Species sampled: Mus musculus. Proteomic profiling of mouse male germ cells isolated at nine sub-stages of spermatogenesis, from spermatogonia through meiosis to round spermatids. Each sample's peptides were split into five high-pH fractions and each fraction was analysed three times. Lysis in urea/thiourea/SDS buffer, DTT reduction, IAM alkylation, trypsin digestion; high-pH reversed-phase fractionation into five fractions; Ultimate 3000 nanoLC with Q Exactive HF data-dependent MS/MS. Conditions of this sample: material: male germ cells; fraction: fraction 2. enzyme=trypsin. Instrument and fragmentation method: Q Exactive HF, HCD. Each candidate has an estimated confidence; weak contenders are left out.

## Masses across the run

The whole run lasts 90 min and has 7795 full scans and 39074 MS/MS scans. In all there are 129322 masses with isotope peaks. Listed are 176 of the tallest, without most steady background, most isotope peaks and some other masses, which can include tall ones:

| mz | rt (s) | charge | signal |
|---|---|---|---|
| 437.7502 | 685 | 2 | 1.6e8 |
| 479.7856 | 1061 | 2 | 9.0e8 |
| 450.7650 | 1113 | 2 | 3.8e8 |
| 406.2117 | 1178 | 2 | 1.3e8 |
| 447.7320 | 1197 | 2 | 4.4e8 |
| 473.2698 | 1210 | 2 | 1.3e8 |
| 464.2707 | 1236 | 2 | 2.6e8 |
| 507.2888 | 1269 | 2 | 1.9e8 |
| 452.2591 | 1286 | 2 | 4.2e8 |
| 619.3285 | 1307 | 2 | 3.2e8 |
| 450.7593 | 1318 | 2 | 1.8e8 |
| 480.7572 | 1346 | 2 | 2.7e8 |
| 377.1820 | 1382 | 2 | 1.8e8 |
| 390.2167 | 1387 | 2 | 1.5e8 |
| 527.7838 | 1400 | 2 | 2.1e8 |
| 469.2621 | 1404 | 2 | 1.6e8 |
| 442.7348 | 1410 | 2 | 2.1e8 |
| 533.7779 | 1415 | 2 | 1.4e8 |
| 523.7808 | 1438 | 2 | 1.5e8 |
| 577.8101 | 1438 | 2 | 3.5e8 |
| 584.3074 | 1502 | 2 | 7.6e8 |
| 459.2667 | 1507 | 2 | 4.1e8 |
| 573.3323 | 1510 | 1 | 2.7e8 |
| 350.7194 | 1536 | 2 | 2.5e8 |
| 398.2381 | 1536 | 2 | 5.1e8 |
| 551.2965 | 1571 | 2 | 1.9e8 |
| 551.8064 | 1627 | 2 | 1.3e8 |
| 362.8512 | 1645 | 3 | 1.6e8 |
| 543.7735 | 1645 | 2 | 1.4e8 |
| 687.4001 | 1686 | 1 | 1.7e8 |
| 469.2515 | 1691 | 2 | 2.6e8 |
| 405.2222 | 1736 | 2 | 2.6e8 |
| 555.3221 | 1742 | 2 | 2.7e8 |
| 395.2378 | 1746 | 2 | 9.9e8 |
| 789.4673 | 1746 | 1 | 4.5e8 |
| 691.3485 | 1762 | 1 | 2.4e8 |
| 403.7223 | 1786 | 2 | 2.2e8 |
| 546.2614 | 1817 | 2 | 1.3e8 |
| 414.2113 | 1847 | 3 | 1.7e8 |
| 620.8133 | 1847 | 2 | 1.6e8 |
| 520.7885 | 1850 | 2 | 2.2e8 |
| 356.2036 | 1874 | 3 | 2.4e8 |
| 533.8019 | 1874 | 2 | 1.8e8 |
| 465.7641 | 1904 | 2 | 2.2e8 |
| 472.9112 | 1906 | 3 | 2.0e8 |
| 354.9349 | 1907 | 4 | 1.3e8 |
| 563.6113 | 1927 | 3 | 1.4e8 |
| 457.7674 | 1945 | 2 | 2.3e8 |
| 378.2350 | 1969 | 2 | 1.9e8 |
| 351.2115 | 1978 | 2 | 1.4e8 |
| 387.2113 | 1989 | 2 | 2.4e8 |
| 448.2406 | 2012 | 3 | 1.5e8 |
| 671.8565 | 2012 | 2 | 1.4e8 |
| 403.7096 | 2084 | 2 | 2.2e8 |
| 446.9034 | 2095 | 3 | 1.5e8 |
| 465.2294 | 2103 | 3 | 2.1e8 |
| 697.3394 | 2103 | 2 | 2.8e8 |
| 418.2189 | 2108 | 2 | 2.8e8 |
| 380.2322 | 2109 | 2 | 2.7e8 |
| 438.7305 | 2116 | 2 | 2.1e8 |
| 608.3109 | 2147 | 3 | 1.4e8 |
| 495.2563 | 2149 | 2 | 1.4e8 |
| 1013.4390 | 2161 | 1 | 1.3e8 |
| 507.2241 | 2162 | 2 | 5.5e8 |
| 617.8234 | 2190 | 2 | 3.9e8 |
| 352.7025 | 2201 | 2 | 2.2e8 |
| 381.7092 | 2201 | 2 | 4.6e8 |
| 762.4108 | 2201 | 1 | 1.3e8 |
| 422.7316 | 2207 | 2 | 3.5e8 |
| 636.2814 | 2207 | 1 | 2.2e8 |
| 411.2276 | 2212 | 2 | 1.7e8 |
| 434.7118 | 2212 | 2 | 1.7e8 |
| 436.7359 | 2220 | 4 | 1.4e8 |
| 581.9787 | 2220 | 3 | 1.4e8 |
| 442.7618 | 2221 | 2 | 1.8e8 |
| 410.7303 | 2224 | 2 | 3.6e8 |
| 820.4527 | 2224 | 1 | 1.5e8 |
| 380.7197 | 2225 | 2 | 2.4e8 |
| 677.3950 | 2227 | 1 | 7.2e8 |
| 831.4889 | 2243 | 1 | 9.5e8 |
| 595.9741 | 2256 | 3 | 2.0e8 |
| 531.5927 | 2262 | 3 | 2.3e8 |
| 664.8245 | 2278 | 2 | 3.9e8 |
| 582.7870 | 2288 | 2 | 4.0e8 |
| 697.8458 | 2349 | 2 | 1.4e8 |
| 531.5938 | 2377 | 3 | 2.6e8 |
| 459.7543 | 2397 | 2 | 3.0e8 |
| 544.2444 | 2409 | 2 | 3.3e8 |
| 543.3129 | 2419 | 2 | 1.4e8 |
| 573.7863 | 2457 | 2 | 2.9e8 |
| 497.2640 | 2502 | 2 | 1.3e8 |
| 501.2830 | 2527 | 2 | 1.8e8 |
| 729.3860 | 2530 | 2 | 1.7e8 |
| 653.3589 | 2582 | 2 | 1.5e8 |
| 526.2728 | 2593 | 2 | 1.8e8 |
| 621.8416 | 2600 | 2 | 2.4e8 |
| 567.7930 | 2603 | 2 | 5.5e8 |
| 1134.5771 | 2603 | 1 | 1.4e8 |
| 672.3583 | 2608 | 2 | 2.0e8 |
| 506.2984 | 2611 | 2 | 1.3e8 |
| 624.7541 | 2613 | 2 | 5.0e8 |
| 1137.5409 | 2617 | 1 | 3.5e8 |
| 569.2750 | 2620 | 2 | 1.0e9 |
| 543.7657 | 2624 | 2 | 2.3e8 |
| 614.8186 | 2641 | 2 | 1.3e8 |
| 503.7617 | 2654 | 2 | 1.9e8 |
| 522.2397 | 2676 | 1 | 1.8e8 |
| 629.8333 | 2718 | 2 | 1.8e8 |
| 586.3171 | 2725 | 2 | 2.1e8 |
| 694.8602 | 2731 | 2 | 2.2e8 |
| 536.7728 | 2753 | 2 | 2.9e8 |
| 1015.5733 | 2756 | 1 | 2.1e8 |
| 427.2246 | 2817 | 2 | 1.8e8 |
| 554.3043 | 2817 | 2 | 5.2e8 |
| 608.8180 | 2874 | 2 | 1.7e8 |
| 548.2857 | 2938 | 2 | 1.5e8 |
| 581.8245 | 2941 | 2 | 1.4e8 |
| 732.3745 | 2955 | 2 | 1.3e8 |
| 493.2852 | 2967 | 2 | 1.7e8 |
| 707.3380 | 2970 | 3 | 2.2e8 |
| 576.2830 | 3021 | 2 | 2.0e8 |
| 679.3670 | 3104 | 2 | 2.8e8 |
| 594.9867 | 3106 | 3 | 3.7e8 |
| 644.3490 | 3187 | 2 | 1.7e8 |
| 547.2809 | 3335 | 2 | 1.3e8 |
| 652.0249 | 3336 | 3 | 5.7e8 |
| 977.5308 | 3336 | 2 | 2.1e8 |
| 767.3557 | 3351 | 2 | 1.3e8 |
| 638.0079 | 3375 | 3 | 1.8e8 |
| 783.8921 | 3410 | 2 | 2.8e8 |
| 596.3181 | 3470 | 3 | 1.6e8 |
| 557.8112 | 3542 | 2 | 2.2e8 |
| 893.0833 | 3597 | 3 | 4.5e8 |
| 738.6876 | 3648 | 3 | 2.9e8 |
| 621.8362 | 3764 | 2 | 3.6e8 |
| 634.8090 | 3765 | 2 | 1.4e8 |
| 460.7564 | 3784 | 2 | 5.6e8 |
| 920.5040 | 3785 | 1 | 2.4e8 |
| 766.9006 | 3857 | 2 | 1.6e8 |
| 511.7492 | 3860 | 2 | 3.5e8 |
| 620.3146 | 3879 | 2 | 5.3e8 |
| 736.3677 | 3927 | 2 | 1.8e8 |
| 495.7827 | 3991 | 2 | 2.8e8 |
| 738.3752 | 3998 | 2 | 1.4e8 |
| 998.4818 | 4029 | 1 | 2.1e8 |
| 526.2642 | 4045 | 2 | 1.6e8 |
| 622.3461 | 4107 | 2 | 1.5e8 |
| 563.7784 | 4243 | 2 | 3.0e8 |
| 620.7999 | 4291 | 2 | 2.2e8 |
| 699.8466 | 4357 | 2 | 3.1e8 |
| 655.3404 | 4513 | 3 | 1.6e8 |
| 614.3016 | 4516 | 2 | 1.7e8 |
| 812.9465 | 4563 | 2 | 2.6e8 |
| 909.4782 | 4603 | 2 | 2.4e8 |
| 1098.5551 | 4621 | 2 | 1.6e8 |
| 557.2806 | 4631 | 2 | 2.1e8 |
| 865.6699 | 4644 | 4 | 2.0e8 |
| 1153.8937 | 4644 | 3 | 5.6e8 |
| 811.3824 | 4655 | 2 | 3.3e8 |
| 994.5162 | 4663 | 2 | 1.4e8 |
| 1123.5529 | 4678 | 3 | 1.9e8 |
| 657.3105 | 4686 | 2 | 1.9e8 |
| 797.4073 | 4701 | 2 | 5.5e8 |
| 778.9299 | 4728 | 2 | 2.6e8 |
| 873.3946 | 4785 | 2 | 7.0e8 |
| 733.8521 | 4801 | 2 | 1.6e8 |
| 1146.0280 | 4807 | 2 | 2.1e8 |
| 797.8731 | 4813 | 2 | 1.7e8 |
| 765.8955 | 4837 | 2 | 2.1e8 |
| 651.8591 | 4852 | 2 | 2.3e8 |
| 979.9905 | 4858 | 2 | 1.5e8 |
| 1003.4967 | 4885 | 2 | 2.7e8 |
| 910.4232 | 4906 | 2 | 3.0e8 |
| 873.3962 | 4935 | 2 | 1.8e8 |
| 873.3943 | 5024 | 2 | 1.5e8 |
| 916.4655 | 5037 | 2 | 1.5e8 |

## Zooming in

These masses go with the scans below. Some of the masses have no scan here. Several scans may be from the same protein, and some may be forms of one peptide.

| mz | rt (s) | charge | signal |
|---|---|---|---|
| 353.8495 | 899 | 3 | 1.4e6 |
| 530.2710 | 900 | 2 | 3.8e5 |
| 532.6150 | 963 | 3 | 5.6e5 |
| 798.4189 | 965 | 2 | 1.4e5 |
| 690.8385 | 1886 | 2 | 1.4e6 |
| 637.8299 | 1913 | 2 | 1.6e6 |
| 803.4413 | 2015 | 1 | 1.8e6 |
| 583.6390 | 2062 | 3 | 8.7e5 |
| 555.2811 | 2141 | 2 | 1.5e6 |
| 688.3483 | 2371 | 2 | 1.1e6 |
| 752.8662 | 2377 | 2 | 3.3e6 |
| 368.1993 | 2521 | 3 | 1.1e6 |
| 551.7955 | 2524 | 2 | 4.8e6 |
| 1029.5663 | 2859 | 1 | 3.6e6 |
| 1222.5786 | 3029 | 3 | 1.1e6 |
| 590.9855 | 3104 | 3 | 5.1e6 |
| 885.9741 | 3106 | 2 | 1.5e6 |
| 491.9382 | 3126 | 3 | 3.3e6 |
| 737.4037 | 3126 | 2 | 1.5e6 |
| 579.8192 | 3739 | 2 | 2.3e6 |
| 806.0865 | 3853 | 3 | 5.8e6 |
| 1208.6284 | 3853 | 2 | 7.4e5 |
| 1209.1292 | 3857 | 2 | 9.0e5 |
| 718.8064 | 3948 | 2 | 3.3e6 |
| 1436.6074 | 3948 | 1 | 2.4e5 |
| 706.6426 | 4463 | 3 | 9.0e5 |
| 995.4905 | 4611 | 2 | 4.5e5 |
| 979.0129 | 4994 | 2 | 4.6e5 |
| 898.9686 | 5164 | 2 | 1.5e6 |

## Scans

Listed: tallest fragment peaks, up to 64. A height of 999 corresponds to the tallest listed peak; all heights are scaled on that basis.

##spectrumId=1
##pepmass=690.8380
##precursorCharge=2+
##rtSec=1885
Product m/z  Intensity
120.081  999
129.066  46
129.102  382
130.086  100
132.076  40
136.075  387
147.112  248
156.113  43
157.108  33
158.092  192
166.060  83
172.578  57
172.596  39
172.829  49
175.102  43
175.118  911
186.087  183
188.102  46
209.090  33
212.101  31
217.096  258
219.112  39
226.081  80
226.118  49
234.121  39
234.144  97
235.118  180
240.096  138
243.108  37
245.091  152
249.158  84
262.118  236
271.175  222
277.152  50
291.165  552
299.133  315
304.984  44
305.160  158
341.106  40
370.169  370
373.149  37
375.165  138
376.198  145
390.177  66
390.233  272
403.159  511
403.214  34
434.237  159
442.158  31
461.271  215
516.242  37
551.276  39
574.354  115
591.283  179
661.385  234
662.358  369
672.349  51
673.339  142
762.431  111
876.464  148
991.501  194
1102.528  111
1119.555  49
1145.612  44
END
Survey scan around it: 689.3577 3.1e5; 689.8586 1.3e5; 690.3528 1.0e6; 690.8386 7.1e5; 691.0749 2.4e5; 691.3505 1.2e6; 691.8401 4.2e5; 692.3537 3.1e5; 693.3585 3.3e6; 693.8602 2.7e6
Match: FNQDNTSLAVGSK (firm)
Peak annotations:
ion	m/z
y1	147.112
y2	234.144
y3	291.165
y4	390.233
y5	461.271
y6	574.354
y7	661.385
y8	762.431
y10	991.501
y11	1119.555
b2	262.118
b3	390.177
y1-H2O	129.102
y1-NH3	130.086
y11-NH3	1102.528
y11-H2O^2	551.276
b2-NH3	245.091
b3-NH3	373.149
a2	234.121
imm(F)	120.081

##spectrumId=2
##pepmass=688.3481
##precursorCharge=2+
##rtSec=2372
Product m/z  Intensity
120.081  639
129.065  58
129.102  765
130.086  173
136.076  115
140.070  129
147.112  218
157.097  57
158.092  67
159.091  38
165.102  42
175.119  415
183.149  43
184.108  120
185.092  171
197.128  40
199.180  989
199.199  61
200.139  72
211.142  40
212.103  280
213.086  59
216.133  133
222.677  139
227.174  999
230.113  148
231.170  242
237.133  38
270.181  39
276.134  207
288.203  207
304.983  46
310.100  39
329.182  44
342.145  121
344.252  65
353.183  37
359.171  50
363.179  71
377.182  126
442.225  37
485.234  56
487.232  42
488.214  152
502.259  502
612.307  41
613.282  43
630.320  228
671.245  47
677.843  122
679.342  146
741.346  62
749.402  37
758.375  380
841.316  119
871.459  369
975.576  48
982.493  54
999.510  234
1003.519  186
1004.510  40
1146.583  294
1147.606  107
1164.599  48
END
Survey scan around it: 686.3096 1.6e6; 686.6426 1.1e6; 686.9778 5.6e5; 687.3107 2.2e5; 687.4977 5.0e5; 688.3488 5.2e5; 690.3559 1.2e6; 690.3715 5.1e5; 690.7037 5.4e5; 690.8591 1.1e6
Match: QTFQLQQPTER (firm)
Peak annotations:
ion	m/z
y1	175.119
y4	502.259
y5	630.320
y6	758.375
y7	871.459
y8	999.510
y9	1146.583
b2	230.113
b3	377.182
y1-NH3	158.092
y4-NH3	485.234
y5-H2O	612.307
y6-NH3	741.346
y8-NH3	982.493
b2-H2O	212.103
b2-NH3	213.086
b3-H2O	359.171
b4-H2O	487.232
b4-NH3	488.214
prec-H2O^2	679.342
int(FQ)	276.134
imm(F)	120.081

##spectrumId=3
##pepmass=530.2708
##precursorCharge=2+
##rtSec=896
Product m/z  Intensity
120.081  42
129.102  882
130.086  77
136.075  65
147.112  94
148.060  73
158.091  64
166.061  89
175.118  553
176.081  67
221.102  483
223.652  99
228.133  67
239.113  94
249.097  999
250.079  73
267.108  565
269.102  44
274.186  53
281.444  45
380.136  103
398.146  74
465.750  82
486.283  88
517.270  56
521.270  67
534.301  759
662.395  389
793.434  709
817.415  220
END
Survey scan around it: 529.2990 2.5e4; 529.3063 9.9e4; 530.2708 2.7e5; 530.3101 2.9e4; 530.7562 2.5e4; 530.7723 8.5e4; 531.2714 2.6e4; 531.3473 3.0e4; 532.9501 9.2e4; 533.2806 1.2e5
Match: EHMKPYVR (firm)
Peak annotations:
ion	m/z
y1	175.118
y2	274.186
y4	534.301
y5	662.395
y6	793.434
y7^2	465.750
b2	267.108
b3	398.146
y1-NH3	158.091
y4-NH3	517.270
b2-H2O	249.097
b3-H2O	380.136
a2	239.113
prec-H2O^2	521.270
imm(Y)	136.075

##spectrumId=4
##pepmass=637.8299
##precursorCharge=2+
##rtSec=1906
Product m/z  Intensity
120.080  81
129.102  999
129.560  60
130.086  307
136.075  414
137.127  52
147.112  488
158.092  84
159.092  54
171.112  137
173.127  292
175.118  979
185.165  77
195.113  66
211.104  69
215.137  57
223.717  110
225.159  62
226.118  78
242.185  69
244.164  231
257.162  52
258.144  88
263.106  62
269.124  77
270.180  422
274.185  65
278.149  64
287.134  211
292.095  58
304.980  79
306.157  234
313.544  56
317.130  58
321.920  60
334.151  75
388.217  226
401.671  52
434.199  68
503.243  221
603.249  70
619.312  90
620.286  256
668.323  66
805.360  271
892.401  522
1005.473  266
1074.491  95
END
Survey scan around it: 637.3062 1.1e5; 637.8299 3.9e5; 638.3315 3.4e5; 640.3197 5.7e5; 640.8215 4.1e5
Match: LGVLSSSQN(+0.98)GSPK (firm)
Peak annotations:
ion	m/z
y1	147.112
y2	244.164
y4	388.217
y5	503.243
y8	805.360
y9	892.401
y10	1005.473
b2	171.112
b3	270.180
y1-H2O	129.102
y1-NH3	130.086
a3	242.185

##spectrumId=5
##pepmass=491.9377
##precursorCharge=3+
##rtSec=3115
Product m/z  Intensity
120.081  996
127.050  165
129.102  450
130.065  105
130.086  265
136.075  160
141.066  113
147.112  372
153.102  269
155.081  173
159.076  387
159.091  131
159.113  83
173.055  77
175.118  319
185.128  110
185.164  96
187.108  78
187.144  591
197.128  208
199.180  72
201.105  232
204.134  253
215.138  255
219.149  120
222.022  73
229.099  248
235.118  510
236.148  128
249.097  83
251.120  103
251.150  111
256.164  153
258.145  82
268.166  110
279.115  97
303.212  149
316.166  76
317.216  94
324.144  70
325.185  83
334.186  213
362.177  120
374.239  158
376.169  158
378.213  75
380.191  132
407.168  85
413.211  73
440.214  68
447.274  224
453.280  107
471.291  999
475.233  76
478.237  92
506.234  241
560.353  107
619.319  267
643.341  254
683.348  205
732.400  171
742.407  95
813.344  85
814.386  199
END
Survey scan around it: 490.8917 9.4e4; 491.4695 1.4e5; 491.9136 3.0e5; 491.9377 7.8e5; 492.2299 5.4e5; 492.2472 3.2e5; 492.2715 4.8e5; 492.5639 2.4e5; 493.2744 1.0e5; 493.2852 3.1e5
Match: GDPHVLIVGDPGLGK (firm)
Peak annotations:
ion	m/z
y1	147.112
y2	204.134
y3	317.216
y3^2	159.113
y4	374.239
y5	471.291
y5^2	236.148
y7	643.341
y8	742.407
b2	173.055
b4	407.168
b5	506.234
b6	619.319
b7	732.400
y1-H2O	129.102
y1-NH3	130.086
y2-NH3	187.108
a5	478.237
int(PGL)	268.166
int(PGLG)	325.185
int(PHV)	334.186
int(PHVL)	447.274
int(PHVLI)	560.353

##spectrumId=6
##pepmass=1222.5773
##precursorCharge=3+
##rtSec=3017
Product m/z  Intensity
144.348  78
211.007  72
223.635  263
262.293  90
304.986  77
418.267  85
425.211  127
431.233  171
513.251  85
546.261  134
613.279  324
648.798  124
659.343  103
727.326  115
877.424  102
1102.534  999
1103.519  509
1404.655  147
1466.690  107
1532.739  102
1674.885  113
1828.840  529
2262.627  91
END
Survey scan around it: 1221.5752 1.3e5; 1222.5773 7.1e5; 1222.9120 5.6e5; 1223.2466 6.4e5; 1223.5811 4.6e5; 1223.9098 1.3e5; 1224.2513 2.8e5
Match: QEQQQQQQQAAAVAAASAPQAQSSQPQSMLDQQR (good)
Peak annotations:
ion	m/z
y3	431.233
y4	546.261
y5	659.343
y7	877.424
y9	1102.534
y12	1404.655
y13	1532.739
y16	1828.840
b13	1466.690
int(PQAQ)	425.211

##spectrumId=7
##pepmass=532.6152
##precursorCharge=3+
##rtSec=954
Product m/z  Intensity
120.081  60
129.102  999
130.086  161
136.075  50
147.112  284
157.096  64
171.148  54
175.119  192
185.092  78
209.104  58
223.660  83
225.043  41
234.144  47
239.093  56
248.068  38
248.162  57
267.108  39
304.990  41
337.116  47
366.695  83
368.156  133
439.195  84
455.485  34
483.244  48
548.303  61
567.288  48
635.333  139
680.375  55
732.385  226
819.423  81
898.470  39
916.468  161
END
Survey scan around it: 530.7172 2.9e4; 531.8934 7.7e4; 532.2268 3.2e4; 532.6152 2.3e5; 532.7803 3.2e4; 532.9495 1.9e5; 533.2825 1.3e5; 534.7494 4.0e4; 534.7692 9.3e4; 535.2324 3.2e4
Match: LKTEHAPSPSSGGTVK (good)
Peak annotations:
ion	m/z
y1	147.112
y6	548.303
y7	635.333
y8	732.385
y8^2	366.695
y9	819.423
y10	916.468
b6	680.375
y1-H2O	129.102
y1-NH3	130.086
y10-H2O	898.470
int(TEH)	368.156
int(TEHA)	439.195

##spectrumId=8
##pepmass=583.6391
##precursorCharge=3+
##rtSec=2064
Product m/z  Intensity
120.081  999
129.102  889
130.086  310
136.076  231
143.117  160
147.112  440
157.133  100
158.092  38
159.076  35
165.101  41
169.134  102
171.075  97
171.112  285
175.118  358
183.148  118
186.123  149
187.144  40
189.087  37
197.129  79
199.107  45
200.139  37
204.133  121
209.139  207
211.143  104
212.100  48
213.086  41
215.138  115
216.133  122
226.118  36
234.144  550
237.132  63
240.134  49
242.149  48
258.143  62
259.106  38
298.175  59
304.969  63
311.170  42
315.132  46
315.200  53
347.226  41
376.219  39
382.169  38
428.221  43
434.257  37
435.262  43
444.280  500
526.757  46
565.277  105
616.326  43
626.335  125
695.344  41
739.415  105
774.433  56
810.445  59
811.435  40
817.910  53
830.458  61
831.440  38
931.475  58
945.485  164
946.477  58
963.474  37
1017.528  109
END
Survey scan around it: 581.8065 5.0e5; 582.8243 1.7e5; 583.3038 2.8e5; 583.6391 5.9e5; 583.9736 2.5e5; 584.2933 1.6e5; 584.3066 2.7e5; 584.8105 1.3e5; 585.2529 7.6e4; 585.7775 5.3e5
Match: not identified

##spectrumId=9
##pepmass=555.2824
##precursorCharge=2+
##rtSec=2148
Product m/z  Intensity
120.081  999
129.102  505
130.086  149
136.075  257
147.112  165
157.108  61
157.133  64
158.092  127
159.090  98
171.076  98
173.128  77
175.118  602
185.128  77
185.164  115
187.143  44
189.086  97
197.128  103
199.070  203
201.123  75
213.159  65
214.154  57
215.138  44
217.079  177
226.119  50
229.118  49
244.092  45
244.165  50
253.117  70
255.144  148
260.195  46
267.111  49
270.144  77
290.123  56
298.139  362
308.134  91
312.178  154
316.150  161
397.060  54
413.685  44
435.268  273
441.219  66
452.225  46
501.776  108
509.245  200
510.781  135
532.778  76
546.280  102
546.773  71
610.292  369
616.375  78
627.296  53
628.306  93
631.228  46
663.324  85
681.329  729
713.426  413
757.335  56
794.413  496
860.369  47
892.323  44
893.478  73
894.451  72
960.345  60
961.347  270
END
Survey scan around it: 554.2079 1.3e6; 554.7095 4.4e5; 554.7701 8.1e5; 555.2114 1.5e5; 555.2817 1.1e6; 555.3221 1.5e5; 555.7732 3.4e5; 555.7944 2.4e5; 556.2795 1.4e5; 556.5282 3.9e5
Match: no peptide assigned

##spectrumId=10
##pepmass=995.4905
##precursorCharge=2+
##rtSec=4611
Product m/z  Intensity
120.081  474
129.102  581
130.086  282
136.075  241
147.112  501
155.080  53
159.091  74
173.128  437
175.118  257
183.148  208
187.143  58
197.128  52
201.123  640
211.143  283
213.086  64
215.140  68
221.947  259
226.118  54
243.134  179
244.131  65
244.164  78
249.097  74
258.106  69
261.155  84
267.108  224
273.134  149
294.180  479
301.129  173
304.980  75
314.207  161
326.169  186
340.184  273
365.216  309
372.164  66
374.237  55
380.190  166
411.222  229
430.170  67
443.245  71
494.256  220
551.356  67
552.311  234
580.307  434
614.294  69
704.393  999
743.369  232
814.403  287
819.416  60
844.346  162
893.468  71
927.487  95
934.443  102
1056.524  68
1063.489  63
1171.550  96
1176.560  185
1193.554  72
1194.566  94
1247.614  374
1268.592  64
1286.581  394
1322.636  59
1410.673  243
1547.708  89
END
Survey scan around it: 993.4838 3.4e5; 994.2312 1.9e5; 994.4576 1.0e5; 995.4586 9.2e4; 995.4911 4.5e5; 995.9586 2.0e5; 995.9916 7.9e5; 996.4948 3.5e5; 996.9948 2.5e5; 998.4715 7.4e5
Match: TVLEHYALEDDPLEAFK (firm)
Peak annotations:
ion	m/z
y1	147.112
y2	294.180
y3	365.216
y4	494.256
y6	704.393
y7	819.416
y8	934.443
y9	1063.489
y10	1176.560
y11	1247.614
y12	1410.673
y13	1547.708
b2	201.123
b3	314.207
b4	443.245
b5	580.307
b6	743.369
b7	814.403
b8	927.487
b9	1056.524
b10	1171.550
b11	1286.581
y1-H2O	129.102
y1-NH3	130.086
b11-H2O	1268.592
a2	173.128
a5	552.311
int(PL-CO)	183.148
int(PL)	211.143
int(DP)	213.086
int(LE-CO)	215.140
int(LE)	243.134
int(EH-H2O)	249.097
int(EH)	267.108
int(HY-CO)	273.134
int(HY)	301.129
int(DPL)	326.169
int(PLE)	340.184
int(HYA)	372.164
int(LEH)	380.190
int(PLEA)	411.222
int(EHY)	430.170
imm(F)	120.081
imm(Y)	136.075

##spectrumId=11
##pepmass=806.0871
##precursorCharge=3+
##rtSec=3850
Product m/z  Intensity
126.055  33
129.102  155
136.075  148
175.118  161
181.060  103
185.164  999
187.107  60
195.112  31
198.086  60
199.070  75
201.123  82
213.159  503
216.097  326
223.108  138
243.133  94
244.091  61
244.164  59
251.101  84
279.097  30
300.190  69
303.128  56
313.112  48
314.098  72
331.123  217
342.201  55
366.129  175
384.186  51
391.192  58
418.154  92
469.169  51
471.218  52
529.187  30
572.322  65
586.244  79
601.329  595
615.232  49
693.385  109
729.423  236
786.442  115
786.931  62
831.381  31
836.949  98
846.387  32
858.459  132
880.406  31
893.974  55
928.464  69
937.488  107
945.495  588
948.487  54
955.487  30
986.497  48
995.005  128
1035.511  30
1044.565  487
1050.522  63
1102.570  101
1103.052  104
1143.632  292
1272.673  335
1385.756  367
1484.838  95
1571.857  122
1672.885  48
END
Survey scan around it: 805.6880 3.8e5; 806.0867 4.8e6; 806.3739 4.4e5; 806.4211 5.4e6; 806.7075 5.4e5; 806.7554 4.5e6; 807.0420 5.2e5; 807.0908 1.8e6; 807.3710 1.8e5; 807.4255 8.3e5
Match: VLSQDSNTSVLEVVSEKPLSER (firm)
Peak annotations:
ion	m/z
y1	175.118
y3	391.192
y5	601.329
y6	729.423
y7	858.459
y8	945.495
y9	1044.565
y10	1143.632
y10^2	572.322
y11	1272.673
y12	1385.756
y12^2	693.385
y13	1484.838
y14	1571.857
y14^2	786.442
y15	1672.885
y15^2	836.949
y16^2	893.974
y17^2	937.488
y18^2	995.005
b2	213.159
b3	300.190
y8-NH3	928.464
y18-NH3^2	986.497
y19-NH3^2	1050.522
b18-NH3^2	948.487
a2	185.164
int(SV)	187.107
int(SQ-H2O)	198.086
int(LS)	201.123
int(SQ)	216.097
int(LE)	243.133
int(QD)	244.091
int(SNT)	303.128
int(SQD-H2O)	313.112
int(SQD)	331.123
int(VLE)	342.201
int(SQDS)	418.154

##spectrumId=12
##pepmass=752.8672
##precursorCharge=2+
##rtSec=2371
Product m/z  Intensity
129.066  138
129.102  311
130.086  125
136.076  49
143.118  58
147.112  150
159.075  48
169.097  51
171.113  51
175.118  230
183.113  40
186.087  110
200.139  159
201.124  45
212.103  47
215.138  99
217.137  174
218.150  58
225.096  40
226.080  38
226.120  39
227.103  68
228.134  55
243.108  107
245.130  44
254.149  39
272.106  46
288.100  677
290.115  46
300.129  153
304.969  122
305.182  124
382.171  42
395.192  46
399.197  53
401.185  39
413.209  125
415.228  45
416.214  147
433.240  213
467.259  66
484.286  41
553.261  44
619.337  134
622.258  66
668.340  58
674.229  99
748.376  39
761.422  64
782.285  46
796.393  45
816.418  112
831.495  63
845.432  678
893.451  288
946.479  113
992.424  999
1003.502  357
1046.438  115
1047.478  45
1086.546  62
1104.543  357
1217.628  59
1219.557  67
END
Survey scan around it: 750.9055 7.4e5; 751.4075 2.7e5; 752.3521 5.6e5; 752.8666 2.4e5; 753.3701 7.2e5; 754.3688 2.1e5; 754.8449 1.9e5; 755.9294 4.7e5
Match: QGGASTGPRSC(+57.02)LWK (good)
Peak annotations:
ion	m/z
y1	147.112
y7	946.479
y8	1003.502
y9	1104.543
b2	186.087
b3	243.108
b5	401.185
y1-H2O	129.102
y1-NH3	130.086
y9-H2O	1086.546
b3-H2O	225.096
b3-NH3	226.080

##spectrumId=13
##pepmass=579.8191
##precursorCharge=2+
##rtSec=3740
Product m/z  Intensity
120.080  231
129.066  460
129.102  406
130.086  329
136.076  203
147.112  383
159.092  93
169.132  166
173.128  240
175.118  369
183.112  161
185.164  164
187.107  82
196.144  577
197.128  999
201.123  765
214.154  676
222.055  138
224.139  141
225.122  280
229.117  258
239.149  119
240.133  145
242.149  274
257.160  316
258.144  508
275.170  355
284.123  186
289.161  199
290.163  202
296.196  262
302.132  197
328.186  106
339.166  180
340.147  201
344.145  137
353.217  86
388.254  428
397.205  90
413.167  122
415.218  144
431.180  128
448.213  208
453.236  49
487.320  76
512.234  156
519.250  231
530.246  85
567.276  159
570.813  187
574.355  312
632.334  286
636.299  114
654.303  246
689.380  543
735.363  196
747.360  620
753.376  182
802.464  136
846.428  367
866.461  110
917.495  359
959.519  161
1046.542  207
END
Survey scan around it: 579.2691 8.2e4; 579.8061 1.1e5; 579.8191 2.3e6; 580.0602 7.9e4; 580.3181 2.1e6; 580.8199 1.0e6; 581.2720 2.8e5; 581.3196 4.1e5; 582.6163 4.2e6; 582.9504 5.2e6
Match: QIDLN(+0.98)SVLQK (firm)
Peak annotations:
ion	m/z
y1	147.112
y2	275.170
y3	388.254
y4	487.320
y5	574.355
y6	689.380
y7	802.464
y8	917.495
b2	242.149
y1-H2O	129.102
y1-NH3	130.086
y2-H2O	257.160
y2-NH3	258.144
b2-H2O	224.139
b2-NH3	225.122
b3-H2O	339.166
b3-NH3	340.147
b4-NH3	453.236
b5-H2O	567.276
b6-H2O	654.303
b7-H2O	753.376
b8-H2O	866.461
a2	214.154
prec-H2O^2	570.813
int(N(+0.98)SV-H2O)	284.123
int(N(+0.98)SV)	302.132
int(DLN(+0.98))	344.145
int(LN(+0.98)SV)	415.218

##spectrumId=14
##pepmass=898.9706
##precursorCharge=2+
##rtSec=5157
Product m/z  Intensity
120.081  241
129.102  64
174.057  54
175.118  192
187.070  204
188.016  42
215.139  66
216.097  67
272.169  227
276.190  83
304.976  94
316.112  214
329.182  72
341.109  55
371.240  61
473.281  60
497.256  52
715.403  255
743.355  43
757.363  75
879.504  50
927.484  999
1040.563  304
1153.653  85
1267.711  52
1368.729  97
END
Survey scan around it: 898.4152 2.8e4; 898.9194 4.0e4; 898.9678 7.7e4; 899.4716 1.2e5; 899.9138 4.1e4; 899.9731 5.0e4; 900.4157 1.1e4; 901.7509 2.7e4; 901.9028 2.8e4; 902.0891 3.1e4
Match: ADEITNLIPDIENALR (firm)
Peak annotations:
ion	m/z
y1	175.118
y4	473.281
y6	715.403
y8	927.484
y9	1040.563
y10	1153.653
y11	1267.711
y12	1368.729
b2	187.070
b3	316.112
b7	757.363
int(IT)	215.139
int(TN)	216.097
int(ITN)	329.182

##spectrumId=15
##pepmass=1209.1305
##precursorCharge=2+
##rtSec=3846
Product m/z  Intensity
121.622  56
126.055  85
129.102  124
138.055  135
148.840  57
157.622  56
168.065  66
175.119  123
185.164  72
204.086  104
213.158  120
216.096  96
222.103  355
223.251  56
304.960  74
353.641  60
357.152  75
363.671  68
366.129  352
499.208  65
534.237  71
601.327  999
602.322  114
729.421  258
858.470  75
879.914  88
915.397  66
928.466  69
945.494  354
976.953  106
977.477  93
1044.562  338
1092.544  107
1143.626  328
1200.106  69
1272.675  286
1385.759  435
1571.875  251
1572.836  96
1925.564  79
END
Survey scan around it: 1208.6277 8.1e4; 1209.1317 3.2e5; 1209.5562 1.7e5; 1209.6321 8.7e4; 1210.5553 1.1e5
Match: VLSQDSNTSVLEVVSEKPLSER at M+1 (firm)
Peak annotations:
ion	m/z
y1	175.119
y5	601.327
y6	729.421
y7	858.470
y8	945.494
y9	1044.562
y10	1143.626
y11	1272.675
y12	1385.759
b2	213.158
y8-NH3	928.466
b9-NH3	915.397
a2	185.164
prec-NH3^2	1200.106
int(SQ)	216.096

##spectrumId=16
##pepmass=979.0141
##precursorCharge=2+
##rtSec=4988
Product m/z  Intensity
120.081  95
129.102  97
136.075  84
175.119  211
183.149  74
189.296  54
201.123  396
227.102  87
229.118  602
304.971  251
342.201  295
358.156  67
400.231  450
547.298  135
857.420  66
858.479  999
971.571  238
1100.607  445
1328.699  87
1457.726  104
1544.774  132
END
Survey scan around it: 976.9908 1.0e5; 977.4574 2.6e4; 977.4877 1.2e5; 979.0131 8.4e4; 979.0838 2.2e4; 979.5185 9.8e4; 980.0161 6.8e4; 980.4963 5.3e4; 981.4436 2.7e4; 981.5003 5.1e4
Match: DLLASEDIEIPTLFPQR (firm)
Peak annotations:
ion	m/z
y1	175.119
y3	400.231
y4	547.298
y7	858.479
y8	971.571
y9	1100.607
y11	1328.699
y13	1544.774
b2	229.118
b3	342.201
b8	857.420
a2	201.123
imm(F)	120.081

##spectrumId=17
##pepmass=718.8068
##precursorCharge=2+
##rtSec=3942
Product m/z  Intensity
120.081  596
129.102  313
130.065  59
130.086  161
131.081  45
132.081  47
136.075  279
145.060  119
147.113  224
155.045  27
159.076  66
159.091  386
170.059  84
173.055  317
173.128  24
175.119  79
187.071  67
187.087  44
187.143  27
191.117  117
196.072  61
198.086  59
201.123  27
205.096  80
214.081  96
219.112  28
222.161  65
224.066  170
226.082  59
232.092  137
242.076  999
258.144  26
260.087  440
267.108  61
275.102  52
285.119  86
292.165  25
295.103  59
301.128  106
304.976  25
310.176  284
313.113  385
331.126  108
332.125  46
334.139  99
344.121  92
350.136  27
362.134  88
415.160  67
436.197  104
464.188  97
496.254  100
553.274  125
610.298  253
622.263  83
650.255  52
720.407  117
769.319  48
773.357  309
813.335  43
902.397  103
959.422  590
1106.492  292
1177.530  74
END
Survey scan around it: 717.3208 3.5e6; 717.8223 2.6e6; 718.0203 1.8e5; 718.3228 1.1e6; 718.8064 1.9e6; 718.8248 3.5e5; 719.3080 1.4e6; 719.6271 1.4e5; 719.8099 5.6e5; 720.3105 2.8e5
Match: DGSAFGEYGGWYK (firm)
Peak annotations:
ion	m/z
y1	147.113
y2	310.176
y3	496.254
y4	553.274
y5	610.298
y6	773.357
y7	902.397
y8	959.422
y9	1106.492
y10	1177.530
b2	173.055
b3	260.087
b4	331.126
y1-H2O	129.102
y1-NH3	130.086
y2-H2O	292.165
b2-H2O	155.045
b3-H2O	242.076
b4-H2O	313.113
a2	145.060
a3	232.092
int(SA-CO)	131.081
int(SA)	159.076
int(GE)	187.071
int(AF-CO)	191.117
int(FG)	205.096
int(AF)	219.112
int(GGW)	301.128
int(GEY-H2O)	332.125
int(FGE)	334.139
int(GEY)	350.136
imm(F)	120.081
imm(Y)	136.075
imm(W)	159.091

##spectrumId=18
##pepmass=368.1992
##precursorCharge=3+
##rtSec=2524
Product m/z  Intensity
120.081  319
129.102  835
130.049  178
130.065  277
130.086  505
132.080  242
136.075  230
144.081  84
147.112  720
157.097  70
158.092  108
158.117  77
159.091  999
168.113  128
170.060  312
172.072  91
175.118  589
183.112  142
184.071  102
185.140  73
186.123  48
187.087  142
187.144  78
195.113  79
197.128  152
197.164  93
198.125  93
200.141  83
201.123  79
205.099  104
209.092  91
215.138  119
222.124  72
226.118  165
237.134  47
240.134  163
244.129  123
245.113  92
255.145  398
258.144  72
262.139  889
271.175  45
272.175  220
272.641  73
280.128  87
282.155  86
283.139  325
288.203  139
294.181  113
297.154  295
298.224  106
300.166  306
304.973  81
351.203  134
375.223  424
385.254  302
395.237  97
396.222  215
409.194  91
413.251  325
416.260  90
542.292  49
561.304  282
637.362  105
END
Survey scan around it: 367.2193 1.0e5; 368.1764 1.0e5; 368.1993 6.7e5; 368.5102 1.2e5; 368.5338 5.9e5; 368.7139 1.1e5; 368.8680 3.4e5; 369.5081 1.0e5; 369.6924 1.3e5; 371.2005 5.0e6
Match: KGNLEWLDK (firm)
Peak annotations:
ion	m/z
y1	147.112
y2	262.139
y3	375.223
y4	561.304
b2	186.123
b3	300.166
b4	413.251
b5	542.292
y1-H2O	129.102
y1-NH3	130.086
y2-H2O	244.129
y2-NH3	245.113
y4-NH3^2	272.641
b2-H2O	168.113
b3-H2O	282.155
b3-NH3	283.139
b4-H2O	395.237
b4-NH3	396.222
b4-H2O^2	198.125
a3	272.175
a4	385.254
int(GN)	172.072
imm(W)	159.091

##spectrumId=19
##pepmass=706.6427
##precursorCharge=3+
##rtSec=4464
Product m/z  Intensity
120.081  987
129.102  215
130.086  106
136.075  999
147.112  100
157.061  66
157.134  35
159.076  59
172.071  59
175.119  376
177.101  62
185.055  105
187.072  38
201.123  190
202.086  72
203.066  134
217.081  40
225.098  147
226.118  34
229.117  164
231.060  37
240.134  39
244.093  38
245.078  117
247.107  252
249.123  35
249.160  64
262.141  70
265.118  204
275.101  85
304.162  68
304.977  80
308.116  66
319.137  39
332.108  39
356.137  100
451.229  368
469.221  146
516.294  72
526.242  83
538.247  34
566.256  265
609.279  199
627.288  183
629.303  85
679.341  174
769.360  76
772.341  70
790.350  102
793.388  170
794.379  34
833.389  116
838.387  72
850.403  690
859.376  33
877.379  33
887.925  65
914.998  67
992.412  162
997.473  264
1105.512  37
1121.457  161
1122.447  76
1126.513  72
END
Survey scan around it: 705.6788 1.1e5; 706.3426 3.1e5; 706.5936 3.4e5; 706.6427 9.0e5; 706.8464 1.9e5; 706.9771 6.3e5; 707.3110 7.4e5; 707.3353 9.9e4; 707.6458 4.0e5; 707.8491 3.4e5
Match: HSMLGTYSDEFGNLDFER (firm)
Peak annotations:
ion	m/z
y1	175.119
y2	304.162
y3	451.229
y3^2	226.118
y4	566.256
y5	679.341
y6	793.388
y7	850.403
y8	997.473
y9	1126.513
b2	225.098
b3	356.137
b4	469.221
b5	526.242
b6	627.288
b7	790.350
b8	877.379
b9	992.412
b10	1121.457
b6-H2O	609.279
b7-H2O	772.341
b8-H2O	859.376
int(GT)	159.076
int(GN)	172.071
int(SD-H2O)	185.055
int(LD-CO)	201.123
int(SD)	203.066
int(DE-CO)	217.081
int(LD)	229.117
int(DE)	245.078
int(TY-H2O)	247.107
int(TY)	265.118
int(FGN)	319.137
int(SDE)	332.108
imm(F)	120.081
imm(Y)	136.075

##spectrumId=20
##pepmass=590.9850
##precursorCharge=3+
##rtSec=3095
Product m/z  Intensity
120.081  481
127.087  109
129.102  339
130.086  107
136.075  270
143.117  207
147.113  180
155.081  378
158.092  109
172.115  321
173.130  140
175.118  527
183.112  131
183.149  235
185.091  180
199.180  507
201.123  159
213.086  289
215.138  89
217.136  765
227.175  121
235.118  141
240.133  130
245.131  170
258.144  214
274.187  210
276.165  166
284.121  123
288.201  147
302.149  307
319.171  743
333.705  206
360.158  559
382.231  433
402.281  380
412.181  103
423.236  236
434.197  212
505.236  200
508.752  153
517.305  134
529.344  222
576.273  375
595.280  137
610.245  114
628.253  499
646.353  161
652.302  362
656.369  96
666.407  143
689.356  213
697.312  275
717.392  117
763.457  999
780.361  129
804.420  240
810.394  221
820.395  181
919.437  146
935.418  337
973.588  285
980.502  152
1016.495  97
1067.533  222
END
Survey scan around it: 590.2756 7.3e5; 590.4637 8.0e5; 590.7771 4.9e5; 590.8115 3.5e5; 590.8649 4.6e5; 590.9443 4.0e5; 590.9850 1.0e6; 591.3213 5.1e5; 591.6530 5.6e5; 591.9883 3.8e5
Match: VAPGEQTDPIPHQLLR (good)
Peak annotations:
ion	m/z
y1	175.118
y2	288.201
y4	529.344
y5	666.407
y5^2	333.705
y6	763.457
y6^2	382.231
y8	973.588
y1-NH3	158.092
a2	143.117
int(PGE)	284.121
int(PGEQ)	412.181
int(PGEQTD)	628.253

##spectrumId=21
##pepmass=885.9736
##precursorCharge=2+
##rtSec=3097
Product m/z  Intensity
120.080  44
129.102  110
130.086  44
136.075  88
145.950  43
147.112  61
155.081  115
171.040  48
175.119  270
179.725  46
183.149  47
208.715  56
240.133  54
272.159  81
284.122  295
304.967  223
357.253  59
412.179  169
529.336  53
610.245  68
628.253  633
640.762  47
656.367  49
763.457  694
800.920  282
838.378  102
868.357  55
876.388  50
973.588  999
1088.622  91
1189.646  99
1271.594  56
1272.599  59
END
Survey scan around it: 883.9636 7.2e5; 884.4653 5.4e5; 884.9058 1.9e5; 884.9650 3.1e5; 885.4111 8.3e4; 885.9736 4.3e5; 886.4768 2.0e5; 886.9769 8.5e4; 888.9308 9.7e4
Same neutral mass as scan 20, at another charge and at about the same time. Shared peaks include that scan's y1, y4, y6 and y8.
Match: VAPGEQTDPIPHQLLR (good)
Peak annotations:
ion	m/z
y1	175.119
y4	529.336
y6	763.457
y8	973.588
y9	1088.622
y10	1189.646
y14^2	800.920
int(PG)	155.081
int(PGE)	284.122
int(PGEQ)	412.179
int(PGEQTD)	628.253

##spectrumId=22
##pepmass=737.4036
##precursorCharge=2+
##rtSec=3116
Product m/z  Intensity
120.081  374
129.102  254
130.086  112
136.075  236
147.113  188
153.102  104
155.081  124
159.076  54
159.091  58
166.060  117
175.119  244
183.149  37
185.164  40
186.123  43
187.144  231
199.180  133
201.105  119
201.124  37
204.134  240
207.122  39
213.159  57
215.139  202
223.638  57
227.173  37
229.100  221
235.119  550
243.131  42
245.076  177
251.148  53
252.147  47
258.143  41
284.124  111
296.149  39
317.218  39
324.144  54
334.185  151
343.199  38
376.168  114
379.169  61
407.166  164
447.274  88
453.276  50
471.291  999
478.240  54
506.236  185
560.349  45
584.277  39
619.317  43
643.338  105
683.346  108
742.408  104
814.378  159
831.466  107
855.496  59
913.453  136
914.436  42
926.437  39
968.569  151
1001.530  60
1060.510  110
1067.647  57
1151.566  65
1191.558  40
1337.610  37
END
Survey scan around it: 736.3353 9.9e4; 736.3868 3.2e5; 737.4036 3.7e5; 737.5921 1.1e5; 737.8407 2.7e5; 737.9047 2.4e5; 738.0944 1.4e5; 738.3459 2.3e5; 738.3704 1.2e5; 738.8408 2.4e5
The same neutral mass as scan 5, in a different charge state and at about the same time. Recurring here: scan 5's b5, b6, y1, y2, y3, y5, y7 and y8.
Match: GDPHVLIVGDPGLGK (firm)
Peak annotations:
ion	m/z
y1	147.113
y2	204.134
y3	317.218
y5	471.291
y7	643.338
y8	742.408
y9	855.496
y10	968.569
y11	1067.647
b4	407.166
b5	506.236
b6	619.317
b8	831.466
y1-H2O	129.102
y1-NH3	130.086
y2-H2O	186.123
a4	379.169
a5	478.240
int(PHV)	334.185
int(PHVL)	447.274

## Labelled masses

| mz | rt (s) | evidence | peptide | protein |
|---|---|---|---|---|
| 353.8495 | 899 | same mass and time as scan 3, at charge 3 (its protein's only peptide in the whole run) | EHMKPYVR | Ipo8 (rests on one peptide) |
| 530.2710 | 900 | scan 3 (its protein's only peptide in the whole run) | EHMKPYVR | Ipo8 (rests on one peptide) |
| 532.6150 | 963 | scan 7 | LKTEHAPSPSSGGTVK | Cdk13 |
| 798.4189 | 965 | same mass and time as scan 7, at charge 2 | LKTEHAPSPSSGGTVK | Cdk13 |
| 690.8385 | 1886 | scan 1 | FNQDNTSLAVGSK | Wipi2 |
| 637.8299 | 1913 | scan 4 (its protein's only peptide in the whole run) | LGVLSSSQN(+0.98)GSPK | Phc3 (rests on one peptide) |
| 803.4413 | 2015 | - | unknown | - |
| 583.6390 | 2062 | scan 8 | unknown | - |
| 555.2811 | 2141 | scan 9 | unknown | - |
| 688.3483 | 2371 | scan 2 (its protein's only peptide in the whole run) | QTFQLQQPTER | Mcm9 (rests on one peptide) |
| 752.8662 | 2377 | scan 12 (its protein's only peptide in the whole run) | QGGASTGPRSC(+57.02)LWK | Foxr1 (rests on one peptide) |
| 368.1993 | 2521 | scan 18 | KGNLEWLDK | Vps25 |
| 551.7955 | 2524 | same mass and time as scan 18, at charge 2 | KGNLEWLDK | Vps25 |
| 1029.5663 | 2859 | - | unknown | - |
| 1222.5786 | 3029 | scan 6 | QEQQQQQQQAAAVAAASAPQAQSSQPQSMLDQQR | Brd4 |
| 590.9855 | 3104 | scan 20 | VAPGEQTDPIPHQLLR | Mcm8 |
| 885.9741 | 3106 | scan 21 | VAPGEQTDPIPHQLLR | Mcm8 |
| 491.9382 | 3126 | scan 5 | GDPHVLIVGDPGLGK | Mcm8 |
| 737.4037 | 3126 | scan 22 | GDPHVLIVGDPGLGK | Mcm8 |
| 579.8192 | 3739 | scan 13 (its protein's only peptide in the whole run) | QIDLN(+0.98)SVLQK | Rnaset2b (rests on one peptide) |
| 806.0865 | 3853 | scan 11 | VLSQDSNTSVLEVVSEKPLSER | Mcm8 |
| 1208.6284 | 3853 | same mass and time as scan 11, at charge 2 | VLSQDSNTSVLEVVSEKPLSER | Mcm8 |
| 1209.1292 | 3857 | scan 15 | VLSQDSNTSVLEVVSEKPLSER at M+1 | Mcm8 |
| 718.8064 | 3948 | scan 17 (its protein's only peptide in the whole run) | DGSAFGEYGGWYK | Klc1 (rests on one peptide) |
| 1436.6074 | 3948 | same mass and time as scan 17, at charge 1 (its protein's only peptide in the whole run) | DGSAFGEYGGWYK | Klc1 (rests on one peptide) |
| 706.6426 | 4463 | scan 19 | HSMLGTYSDEFGNLDFER | Mcm8 |
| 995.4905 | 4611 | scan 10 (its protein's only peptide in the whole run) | TVLEHYALEDDPLEAFK | Timm50 (rests on one peptide) |
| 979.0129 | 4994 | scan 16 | DLLASEDIEIPTLFPQR | Tom1l1 |
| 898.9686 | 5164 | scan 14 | ADEITNLIPDIENALR | Mcm8 |

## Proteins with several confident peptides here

- Scans 5, 11, 14, 15, 19, 20, 21 and 22: 5 peptides of DNA helicase MCM8 (Mcm8, Q9CWV1). These scans cover residues 124-139, 439-453, 621-642, 645-660 and 739-756 of its 833 residues.